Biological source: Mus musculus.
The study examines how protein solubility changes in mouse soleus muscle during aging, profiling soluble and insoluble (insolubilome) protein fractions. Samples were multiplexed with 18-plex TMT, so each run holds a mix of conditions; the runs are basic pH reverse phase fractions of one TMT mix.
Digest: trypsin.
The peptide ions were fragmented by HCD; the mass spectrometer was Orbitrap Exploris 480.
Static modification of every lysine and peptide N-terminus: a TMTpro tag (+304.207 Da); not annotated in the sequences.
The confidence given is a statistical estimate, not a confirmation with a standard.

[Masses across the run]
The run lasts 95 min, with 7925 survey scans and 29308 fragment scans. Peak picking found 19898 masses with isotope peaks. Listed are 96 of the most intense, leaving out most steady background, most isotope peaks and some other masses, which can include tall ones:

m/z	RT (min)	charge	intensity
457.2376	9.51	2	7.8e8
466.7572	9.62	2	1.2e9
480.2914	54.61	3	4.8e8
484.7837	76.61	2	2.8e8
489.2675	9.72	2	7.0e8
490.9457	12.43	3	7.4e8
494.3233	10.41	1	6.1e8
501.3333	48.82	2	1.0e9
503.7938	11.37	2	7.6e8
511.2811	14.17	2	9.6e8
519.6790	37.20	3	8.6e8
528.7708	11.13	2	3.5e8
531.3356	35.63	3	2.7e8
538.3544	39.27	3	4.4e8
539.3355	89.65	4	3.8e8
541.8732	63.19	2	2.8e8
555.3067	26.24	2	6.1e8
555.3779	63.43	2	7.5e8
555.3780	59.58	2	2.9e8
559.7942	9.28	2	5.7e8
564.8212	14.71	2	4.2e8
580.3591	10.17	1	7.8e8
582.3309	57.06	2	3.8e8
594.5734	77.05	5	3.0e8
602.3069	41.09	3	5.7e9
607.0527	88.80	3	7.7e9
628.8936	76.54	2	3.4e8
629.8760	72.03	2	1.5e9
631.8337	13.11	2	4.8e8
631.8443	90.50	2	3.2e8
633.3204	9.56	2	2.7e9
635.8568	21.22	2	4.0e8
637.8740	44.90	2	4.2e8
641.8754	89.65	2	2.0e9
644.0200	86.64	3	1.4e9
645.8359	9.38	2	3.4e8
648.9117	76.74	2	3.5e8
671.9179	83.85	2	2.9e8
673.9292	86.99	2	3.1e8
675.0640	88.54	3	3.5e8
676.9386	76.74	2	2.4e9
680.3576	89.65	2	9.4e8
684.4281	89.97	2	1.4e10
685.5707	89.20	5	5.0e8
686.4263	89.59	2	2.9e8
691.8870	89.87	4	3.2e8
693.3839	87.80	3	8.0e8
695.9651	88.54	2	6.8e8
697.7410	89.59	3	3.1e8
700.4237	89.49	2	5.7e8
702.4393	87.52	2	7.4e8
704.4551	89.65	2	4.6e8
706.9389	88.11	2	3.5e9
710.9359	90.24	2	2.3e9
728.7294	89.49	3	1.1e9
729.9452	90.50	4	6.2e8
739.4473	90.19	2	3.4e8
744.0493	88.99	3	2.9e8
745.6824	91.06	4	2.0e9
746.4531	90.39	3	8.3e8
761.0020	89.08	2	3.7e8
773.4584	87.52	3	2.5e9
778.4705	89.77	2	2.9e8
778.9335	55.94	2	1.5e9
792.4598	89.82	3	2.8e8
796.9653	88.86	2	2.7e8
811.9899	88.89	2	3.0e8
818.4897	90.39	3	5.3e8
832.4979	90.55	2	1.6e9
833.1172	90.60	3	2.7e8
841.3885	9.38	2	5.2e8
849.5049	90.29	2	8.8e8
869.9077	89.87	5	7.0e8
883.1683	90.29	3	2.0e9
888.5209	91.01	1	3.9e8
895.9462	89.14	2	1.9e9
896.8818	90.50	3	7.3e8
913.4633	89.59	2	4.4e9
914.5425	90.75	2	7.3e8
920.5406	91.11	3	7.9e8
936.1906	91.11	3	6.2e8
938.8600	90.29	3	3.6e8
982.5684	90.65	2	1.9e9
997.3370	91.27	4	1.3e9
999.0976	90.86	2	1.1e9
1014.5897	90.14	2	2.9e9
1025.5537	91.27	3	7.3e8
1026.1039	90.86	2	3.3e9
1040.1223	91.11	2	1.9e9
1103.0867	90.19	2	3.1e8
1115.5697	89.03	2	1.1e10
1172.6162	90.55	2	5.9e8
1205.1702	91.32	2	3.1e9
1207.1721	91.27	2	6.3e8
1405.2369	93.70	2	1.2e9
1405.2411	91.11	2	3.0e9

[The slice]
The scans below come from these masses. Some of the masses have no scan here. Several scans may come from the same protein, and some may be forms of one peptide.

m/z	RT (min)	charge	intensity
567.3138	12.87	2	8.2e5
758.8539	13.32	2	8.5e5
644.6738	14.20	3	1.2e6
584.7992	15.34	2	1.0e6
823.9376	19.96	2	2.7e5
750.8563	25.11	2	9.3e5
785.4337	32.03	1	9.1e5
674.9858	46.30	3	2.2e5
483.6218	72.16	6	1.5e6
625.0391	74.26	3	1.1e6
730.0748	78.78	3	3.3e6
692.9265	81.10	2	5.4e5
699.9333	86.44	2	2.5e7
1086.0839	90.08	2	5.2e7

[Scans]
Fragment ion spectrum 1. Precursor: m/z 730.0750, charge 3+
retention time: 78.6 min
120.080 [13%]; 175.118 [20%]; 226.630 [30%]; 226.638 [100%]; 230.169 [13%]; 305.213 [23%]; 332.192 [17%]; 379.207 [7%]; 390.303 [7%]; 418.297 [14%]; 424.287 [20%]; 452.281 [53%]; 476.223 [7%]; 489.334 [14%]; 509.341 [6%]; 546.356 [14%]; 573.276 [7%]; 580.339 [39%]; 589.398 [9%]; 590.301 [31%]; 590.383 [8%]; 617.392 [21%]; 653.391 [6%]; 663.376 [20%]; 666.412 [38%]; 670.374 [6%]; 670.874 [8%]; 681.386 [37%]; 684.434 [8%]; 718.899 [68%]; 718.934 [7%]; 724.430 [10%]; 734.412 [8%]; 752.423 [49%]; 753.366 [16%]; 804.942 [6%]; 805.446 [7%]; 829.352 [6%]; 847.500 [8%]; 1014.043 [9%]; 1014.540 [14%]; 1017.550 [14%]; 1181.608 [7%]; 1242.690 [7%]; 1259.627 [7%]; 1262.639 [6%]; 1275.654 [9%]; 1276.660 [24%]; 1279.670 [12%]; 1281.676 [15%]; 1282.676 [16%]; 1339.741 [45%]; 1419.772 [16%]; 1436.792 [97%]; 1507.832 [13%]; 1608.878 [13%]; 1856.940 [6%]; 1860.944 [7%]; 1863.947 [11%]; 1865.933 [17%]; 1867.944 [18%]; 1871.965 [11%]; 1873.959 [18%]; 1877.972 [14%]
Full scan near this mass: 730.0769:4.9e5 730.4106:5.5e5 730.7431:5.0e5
First choice: FQTAPPGKYPNGFR [99%]
Matched peaks: 120.080 (imm. F), 175.118 (y1), 305.213 (cleaved tag), 379.207 (y3), 424.287 (a1), 452.281 (b1), 476.223 (y4-NH3), 573.276 (y5-NH3), 580.339 (b2), 590.301 (y5), 653.391 (a3), 663.376 (b3-H2O), 670.374 (y9 2+), 670.874 (y9 2+ isotope), 681.386 (b3), 684.434 (PPGK internal), 718.899 (y10 2+), 724.430 (a4), 734.412 (b4-H2O), 752.423 (b4), 753.366 (y6), 804.942 (y12 2+), 805.446 (y12 2+ isotope), 847.500 (PPGKY internal), 1242.690 (y8), 1339.741 (y9), 1419.772 (y10-NH3), 1436.792 (y10), 1507.832 (y11), 1608.878 (y12)

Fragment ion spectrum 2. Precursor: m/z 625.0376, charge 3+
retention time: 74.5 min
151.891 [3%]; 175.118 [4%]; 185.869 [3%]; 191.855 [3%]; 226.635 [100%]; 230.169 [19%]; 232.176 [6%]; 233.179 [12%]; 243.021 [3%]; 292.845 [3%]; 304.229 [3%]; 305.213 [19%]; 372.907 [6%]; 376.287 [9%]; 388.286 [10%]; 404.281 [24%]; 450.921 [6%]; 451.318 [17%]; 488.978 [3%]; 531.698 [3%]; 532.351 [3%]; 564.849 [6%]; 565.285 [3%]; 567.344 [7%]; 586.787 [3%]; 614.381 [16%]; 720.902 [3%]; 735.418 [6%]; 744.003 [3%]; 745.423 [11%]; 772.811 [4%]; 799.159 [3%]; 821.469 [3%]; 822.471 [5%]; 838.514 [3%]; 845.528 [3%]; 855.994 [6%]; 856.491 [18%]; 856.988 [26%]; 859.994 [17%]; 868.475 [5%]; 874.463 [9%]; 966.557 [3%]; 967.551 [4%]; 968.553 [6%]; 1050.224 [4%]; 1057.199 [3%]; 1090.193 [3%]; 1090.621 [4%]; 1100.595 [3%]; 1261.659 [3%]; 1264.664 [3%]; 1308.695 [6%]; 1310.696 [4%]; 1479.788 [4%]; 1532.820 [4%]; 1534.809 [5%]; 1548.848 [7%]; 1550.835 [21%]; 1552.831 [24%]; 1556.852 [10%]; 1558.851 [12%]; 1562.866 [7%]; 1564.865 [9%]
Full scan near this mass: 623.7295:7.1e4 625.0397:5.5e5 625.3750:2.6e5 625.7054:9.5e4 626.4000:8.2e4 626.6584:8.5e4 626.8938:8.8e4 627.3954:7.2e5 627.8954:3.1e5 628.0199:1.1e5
First choice: VYKEMYK [99%]
Matched peaks: 305.213 (cleaved tag), 376.287 (a1), 404.281 (b1), 451.318 (y1), 564.849 (b4 2+), 567.344 (b2), 614.381 (y2), 735.418 (y6 2+), 745.423 (y3), 874.463 (y4)

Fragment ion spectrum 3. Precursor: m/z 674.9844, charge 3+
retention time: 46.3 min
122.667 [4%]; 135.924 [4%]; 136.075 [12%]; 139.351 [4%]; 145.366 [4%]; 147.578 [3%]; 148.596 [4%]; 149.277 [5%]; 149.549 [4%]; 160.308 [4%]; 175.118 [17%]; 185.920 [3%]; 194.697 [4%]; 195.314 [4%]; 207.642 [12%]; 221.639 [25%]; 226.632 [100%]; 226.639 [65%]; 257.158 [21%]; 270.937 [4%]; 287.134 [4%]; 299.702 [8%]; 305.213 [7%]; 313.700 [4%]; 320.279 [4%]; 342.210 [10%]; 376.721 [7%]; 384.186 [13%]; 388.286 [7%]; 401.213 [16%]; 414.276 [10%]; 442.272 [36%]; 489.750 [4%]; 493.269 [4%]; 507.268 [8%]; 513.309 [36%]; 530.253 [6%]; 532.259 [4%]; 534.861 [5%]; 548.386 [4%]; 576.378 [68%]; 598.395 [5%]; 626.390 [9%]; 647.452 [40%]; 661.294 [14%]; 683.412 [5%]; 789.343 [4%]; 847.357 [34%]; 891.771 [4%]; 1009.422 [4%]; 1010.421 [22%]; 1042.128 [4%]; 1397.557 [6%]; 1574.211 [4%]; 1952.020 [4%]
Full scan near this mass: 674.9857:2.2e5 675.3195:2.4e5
First choice: HAIGSNEYGEMEPER [99%]
Matched peaks: 136.075 (imm. Y), 175.118 (y1), 221.639 (b1 2+), 257.158 (b2 2+), 287.134 (y2-NH3), 305.213 (cleaved tag), 313.700 (b3 2+), 342.210 (b4 2+), 376.721 (b5-H2O 2+), 384.186 (y3-NH3), 401.213 (y3), 414.276 (a1), 442.272 (b1), 507.268 (b7 2+), 513.309 (b2), 530.253 (y4), 598.395 (a3), 626.390 (b3), 661.294 (y5), 683.412 (b4), 847.357 (y7), 1010.421 (y8), 1397.557 (y12)

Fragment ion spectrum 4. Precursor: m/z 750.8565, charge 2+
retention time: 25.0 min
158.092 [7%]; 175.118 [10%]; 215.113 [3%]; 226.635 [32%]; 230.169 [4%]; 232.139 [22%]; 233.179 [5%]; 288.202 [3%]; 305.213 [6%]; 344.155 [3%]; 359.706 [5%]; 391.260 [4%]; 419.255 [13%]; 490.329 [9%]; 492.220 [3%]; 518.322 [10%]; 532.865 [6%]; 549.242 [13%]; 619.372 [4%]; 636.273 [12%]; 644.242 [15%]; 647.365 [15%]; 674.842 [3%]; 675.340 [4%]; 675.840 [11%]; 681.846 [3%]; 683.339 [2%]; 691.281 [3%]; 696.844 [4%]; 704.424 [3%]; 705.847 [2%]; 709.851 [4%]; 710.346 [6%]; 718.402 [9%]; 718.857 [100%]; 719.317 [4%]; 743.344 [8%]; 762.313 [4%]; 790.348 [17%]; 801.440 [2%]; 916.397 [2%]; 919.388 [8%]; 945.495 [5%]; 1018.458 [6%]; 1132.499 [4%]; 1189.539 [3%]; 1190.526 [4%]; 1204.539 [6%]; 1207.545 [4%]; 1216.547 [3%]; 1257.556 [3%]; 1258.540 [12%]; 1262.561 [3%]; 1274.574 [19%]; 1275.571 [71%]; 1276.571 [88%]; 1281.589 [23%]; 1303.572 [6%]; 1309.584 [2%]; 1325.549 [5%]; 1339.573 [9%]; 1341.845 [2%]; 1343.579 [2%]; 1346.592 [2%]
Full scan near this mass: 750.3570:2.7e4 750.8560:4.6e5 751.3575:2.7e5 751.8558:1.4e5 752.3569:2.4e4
First choice: NVEAM(ox)SGMEGR [99%]
Matched peaks: 158.092 (y1-NH3), 175.118 (y1), 215.113 (y2-NH3), 232.139 (y2), 305.213 (cleaved tag), 344.155 (y3-NH3), 391.260 (a1), 419.255 (b1), 490.329 (a2), 492.220 (y4), 518.322 (b2), 549.242 (y5), 619.372 (a3), 636.273 (y6), 647.365 (b3), 718.402 (b4), 718.857 (parent-CH4SO 2+), 790.348 (y8-CH4SO), 801.440 (b5-CH4SO), 919.388 (y9-CH4SO), 945.495 (b7-CH4SO), 1018.458 (y10-CH4SO)

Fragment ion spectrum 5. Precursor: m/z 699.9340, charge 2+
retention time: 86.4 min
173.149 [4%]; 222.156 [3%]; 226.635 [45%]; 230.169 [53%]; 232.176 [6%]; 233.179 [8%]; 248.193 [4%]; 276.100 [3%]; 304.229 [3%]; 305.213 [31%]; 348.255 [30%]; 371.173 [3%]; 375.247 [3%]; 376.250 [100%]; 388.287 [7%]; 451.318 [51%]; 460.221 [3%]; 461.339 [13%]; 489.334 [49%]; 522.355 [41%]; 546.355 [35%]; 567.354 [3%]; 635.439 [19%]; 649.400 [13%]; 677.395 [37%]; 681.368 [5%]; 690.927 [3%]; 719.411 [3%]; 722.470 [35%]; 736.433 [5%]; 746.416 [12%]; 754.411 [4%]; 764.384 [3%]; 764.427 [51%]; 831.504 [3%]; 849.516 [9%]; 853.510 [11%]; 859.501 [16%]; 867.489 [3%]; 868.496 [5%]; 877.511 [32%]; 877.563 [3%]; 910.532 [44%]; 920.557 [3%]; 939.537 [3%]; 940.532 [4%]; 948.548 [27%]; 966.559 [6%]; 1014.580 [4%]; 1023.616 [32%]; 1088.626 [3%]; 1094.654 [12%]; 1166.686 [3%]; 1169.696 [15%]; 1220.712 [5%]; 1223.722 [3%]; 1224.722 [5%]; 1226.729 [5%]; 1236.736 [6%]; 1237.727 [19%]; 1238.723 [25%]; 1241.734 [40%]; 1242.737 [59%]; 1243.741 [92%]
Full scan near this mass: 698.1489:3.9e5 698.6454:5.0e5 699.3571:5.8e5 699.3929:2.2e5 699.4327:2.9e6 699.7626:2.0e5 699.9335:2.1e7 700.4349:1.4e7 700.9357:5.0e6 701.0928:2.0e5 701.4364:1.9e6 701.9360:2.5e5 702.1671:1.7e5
First choice: AIGMSLAK [99%]
Matched peaks: 276.100 (GMS internal), 305.213 (cleaved tag), 348.255 (a1), 376.250 (b1), 451.318 (y1), 461.339 (a2), 489.334 (b2), 522.355 (y2), 546.355 (b3), 635.439 (y3), 649.400 (a4), 677.395 (b4), 690.927 (parent-H2O 2+), 722.470 (y4), 736.433 (a5), 746.416 (b5-H2O), 764.427 (b5), 849.516 (a6), 853.510 (y5), 859.501 (b6-H2O), 877.511 (b6), 910.532 (y6), 920.557 (a7), 948.548 (b7), 1023.616 (y7)

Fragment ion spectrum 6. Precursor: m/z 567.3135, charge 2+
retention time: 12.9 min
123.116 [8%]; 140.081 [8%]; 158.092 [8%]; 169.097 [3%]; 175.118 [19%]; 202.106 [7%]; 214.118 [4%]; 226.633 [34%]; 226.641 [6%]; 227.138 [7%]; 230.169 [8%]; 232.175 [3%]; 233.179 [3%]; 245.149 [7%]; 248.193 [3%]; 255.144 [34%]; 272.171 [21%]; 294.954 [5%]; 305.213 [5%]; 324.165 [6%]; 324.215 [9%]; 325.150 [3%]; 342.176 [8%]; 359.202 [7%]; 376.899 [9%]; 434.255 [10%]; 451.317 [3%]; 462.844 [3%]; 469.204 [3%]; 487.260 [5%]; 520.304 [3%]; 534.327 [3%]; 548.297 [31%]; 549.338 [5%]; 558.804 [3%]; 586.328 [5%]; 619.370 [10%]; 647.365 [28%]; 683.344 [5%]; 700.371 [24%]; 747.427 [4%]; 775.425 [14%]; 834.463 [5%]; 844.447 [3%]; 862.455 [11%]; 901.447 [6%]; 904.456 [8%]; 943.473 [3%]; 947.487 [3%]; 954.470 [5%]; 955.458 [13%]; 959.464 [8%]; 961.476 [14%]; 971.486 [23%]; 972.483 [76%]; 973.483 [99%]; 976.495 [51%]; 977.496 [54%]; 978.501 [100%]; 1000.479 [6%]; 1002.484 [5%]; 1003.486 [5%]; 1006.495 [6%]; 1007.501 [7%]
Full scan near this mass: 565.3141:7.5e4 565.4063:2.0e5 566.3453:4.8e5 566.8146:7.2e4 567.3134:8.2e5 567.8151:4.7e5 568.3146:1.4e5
First choice: ENVQSPR [99%]
Matched peaks: 158.092 (y1-NH3), 175.118 (y1), 255.144 (y2-NH3), 272.171 (y2), 305.213 (cleaved tag), 342.176 (y3-NH3), 359.202 (y3), 434.255 (b1), 487.260 (y4), 520.304 (a2), 548.297 (b2), 558.804 (parent-NH3 2+), 586.328 (y5), 619.370 (a3), 647.365 (b3), 683.344 (y6-NH3), 700.371 (y6), 747.427 (a4), 775.425 (b4), 834.463 (a5), 844.447 (b5-H2O), 862.455 (b5)

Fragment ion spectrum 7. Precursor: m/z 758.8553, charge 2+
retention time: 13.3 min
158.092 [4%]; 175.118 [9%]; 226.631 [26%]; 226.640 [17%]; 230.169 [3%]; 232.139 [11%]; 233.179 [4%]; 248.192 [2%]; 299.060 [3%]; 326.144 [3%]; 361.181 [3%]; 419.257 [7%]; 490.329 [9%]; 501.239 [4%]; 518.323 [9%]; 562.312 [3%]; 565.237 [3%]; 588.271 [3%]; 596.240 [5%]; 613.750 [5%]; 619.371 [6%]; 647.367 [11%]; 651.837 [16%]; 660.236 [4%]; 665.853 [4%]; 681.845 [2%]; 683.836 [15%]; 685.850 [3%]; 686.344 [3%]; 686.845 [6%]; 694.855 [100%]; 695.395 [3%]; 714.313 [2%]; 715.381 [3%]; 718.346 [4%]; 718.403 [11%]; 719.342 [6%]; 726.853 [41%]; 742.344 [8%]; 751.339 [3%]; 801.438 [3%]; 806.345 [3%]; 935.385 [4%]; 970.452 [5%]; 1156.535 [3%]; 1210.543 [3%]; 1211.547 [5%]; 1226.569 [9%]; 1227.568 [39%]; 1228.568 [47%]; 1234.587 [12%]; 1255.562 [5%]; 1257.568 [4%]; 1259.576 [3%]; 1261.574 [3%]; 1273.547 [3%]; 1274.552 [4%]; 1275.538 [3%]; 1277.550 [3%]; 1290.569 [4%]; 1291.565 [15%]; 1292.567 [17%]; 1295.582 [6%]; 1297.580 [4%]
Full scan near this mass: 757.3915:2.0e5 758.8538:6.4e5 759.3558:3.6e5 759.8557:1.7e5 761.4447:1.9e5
Against scan 4, the neutral mass is about 16.00 Da heavier. The peaks in common include that scan's b1, b2, b3, b4, y1 and y2. Shifted by that mass: scan 4's y5 to 565.237.
First choice: NVEAM(ox)SGM(ox)EGR [90%]
Matched peaks: 158.092 (y1-NH3), 175.118 (y1), 232.139 (y2), 361.181 (y3), 419.257 (b1), 490.329 (a2), 501.239 (y5-CH4SO), 518.323 (b2), 565.237 (y5), 588.271 (y6-CH4SO), 619.371 (a3), 647.367 (b3), 718.403 (b4), 726.853 (parent-CH4SO 2+), 801.438 (b5-CH4SO), 806.345 (y8-CH4SO), 935.385 (y9-CH4SO), 1156.535 (b8)

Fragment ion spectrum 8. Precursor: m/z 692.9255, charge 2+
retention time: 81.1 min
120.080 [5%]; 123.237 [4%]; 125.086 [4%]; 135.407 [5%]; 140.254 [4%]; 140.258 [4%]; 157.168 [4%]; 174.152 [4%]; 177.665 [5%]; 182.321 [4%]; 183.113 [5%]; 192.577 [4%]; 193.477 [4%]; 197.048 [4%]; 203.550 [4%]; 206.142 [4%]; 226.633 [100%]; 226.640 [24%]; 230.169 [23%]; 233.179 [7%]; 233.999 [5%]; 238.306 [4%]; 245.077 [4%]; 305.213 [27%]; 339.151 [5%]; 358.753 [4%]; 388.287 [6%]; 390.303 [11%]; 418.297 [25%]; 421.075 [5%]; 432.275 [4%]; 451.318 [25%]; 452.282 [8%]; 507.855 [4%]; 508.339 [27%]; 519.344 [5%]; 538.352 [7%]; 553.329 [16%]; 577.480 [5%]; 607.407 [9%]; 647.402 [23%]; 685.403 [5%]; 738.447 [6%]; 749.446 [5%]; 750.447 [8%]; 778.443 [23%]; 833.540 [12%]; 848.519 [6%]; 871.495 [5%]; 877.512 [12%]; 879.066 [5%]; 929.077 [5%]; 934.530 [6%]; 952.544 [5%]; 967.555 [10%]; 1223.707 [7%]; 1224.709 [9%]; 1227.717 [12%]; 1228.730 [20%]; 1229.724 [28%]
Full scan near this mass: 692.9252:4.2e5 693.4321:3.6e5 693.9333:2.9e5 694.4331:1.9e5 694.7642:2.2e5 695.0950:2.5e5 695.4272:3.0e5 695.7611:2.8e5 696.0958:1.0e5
First choice: LTQMVGK [99%]
Matched peaks: 305.213 (cleaved tag), 390.303 (a1), 418.297 (b1), 451.318 (y1), 508.339 (y2), 519.344 (b2), 607.407 (y3), 647.402 (b3), 738.447 (y4), 750.447 (a4), 778.443 (b4), 877.512 (b5), 934.530 (b6), 967.555 (y6)

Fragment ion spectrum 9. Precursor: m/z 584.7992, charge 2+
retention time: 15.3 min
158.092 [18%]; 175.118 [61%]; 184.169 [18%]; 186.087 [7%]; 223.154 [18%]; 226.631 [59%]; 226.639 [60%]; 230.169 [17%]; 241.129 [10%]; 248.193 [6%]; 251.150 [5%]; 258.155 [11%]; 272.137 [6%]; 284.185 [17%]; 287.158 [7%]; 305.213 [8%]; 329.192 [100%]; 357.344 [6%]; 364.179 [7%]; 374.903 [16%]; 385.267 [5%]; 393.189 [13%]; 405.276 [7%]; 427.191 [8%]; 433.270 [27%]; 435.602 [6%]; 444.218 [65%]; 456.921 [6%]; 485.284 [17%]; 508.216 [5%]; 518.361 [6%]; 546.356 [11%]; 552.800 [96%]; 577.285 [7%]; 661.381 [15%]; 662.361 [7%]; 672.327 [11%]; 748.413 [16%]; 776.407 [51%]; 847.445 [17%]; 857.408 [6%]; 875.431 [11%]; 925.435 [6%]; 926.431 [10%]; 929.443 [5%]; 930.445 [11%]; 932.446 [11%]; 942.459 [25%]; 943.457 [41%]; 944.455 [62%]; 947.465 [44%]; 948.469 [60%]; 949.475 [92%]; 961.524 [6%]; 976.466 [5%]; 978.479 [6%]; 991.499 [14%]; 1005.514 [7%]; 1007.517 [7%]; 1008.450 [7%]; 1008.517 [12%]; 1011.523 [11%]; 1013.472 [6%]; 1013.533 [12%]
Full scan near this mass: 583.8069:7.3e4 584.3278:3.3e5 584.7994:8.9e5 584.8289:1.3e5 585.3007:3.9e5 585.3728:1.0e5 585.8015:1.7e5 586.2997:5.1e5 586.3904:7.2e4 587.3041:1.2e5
First choice: QIDDAM(ox)R [98%]
Matched peaks: 158.092 (y1-NH3), 175.118 (y1), 258.155 (y2-CH4SO), 305.213 (cleaved tag), 329.192 (y3-CH4SO), 393.189 (y3), 405.276 (a1), 433.270 (b1), 444.218 (y4-CH4SO), 508.216 (y4), 518.361 (a2), 546.356 (b2), 552.800 (parent-CH4SO 2+), 661.381 (b3), 672.327 (y6-CH4SO), 748.413 (a4), 776.407 (b4), 847.445 (b5), 976.466 (b6-H2O)

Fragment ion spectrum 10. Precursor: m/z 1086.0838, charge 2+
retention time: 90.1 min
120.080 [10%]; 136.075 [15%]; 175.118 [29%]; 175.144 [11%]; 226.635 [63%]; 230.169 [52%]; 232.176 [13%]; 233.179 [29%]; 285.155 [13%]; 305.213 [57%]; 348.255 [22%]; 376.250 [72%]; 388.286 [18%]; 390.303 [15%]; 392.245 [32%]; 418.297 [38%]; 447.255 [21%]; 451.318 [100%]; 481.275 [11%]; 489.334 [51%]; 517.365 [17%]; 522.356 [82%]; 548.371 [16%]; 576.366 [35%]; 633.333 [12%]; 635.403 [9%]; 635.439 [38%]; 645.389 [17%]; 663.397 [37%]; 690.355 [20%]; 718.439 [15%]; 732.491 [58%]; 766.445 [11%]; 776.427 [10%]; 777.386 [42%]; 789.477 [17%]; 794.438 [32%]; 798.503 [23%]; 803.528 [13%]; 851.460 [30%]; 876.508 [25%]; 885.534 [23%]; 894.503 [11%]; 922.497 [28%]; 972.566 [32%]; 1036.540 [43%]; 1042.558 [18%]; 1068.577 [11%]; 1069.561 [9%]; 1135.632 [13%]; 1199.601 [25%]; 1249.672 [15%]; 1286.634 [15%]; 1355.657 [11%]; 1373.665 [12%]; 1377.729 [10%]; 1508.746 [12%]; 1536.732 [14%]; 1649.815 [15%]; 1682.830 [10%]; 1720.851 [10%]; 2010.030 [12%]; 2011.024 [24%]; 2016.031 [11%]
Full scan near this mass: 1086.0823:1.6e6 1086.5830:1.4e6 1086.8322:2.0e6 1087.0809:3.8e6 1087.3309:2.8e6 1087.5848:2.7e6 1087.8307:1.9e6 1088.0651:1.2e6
First choice: ALSSMGANYSSYLAK [99%]
Matched peaks: 136.075 (imm. Y), 305.213 (cleaved tag), 348.255 (a1), 376.250 (b1), 451.318 (y1), 489.334 (b2), 522.356 (y2), 548.371 (a3), 576.366 (b3), 635.403 (a4), 635.439 (y3), 645.389 (b4-H2O), 663.397 (b4), 766.445 (a5), 776.427 (b5-H2O), 794.438 (b5), 798.503 (y4), 851.460 (b6), 885.534 (y5), 894.503 (a7), 922.497 (b7), 972.566 (y6), 1036.540 (b8), 1135.632 (y7), 1199.601 (b9), 1249.672 (y8), 1286.634 (b10), 1355.657 (b11-H2O), 1373.665 (b11), 1377.729 (y10), 1536.732 (b12), 1649.815 (b13), 1682.830 (y13), 1720.851 (b14)

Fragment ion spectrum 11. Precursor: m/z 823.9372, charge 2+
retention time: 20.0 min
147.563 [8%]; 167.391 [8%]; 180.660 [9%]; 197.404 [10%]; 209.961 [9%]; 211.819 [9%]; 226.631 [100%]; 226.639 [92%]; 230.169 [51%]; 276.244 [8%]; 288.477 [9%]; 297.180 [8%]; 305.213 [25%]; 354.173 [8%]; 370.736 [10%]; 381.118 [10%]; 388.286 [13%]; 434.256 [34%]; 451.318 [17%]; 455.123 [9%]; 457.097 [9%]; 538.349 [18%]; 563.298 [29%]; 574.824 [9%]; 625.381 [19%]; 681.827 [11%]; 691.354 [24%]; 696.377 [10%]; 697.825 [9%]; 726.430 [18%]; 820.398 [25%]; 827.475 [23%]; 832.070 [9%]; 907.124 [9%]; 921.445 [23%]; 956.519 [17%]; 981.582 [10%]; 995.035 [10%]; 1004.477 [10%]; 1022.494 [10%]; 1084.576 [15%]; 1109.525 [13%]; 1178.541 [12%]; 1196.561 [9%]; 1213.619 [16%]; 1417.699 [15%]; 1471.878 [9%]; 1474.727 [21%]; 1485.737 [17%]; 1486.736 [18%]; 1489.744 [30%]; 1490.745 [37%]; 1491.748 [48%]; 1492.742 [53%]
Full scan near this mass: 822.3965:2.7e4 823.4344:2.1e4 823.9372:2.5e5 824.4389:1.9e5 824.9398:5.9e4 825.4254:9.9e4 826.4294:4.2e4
First choice: EEQETTSSK [99%]
Matched peaks: 305.213 (cleaved tag), 434.256 (b1), 451.318 (y1), 538.349 (y2), 563.298 (b2), 625.381 (y3), 691.354 (b3), 726.430 (y4), 820.398 (b4), 827.475 (y5), 921.445 (b5), 956.519 (y6), 1004.477 (b6-H2O), 1022.494 (b6), 1084.576 (y7), 1109.525 (b7), 1178.541 (b8-H2O), 1196.561 (b8), 1213.619 (y8)

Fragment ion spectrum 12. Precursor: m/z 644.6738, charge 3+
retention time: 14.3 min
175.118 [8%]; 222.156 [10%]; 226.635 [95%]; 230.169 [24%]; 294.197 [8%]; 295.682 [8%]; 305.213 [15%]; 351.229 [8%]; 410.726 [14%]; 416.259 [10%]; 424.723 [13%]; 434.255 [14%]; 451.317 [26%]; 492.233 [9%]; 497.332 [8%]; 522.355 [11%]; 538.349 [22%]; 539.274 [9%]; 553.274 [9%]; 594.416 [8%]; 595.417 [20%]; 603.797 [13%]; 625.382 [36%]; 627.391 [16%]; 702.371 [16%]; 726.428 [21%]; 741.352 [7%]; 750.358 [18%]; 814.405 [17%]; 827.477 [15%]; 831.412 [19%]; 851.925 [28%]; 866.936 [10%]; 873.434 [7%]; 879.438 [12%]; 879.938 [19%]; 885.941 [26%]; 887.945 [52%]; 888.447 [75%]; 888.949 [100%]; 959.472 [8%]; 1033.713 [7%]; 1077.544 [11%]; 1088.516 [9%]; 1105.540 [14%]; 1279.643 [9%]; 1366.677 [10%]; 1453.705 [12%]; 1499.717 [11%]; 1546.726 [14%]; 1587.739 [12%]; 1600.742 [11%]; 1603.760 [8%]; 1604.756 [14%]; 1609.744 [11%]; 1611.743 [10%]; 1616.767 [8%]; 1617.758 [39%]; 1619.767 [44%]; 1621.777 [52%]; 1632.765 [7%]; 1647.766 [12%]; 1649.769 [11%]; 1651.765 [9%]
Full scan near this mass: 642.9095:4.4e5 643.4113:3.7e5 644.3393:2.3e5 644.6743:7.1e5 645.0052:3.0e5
Compared with scan 11, the neutral mass is about 285.14 Da heavier. The peaks in common include scan 11's b1, y1, y2, y3, y4 and y5. Moved by the same mass: scan 11's b4 to 1105.540 (b6 here).
First choice: EREEQETTSSK [99%]
Matched peaks: 295.682 (b2 2+), 305.213 (cleaved tag), 424.723 (b4 2+), 434.255 (b1), 451.317 (y1), 538.349 (y2), 553.274 (b6 2+), 603.797 (b7 2+), 625.382 (y3), 702.371 (b3-NH3), 726.428 (y4), 741.352 (b10 2+), 827.477 (y5), 831.412 (b4-NH3), 959.472 (b5-NH3), 1077.544 (a6), 1088.516 (b6-NH3), 1105.540 (b6)

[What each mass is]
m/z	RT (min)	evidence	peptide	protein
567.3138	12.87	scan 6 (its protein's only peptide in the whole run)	ENVQSPR	Nes (rests on one peptide)
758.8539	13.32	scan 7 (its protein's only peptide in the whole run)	NVEAM(ox)SGM(ox)EGR	Tnni1 (rests on one peptide)
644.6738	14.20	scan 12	EREEQETTSSK	Tpr
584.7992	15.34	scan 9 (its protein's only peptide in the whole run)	QIDDAM(ox)R	Ampd1 (rests on one peptide)
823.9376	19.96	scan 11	EEQETTSSK	Tpr
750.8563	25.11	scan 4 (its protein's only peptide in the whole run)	NVEAM(ox)SGMEGR	Tnni1 (rests on one peptide)
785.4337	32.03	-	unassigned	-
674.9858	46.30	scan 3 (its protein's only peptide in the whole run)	HAIGSNEYGEMEPER	Pdp2 (rests on one peptide)
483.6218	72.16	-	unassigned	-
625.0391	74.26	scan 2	VYKEMYK	Anxa2
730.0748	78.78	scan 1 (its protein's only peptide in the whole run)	FQTAPPGKYPNGFR	Slc25a20 (rests on one peptide)
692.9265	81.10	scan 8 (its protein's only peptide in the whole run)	LTQMVGK	Nelfb (rests on one peptide)
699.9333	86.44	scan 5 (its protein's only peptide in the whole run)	AIGMSLAK	Auh (rests on one peptide)
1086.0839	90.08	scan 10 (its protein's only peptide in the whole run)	ALSSMGANYSSYLAK	Tnnt3 (rests on one peptide)

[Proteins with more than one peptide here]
- Scans 11 and 12: 2 peptides of Nucleoprotein TPR (Tpr, F6ZDS4). These scans cover residues 639-649 of its 2431 residues.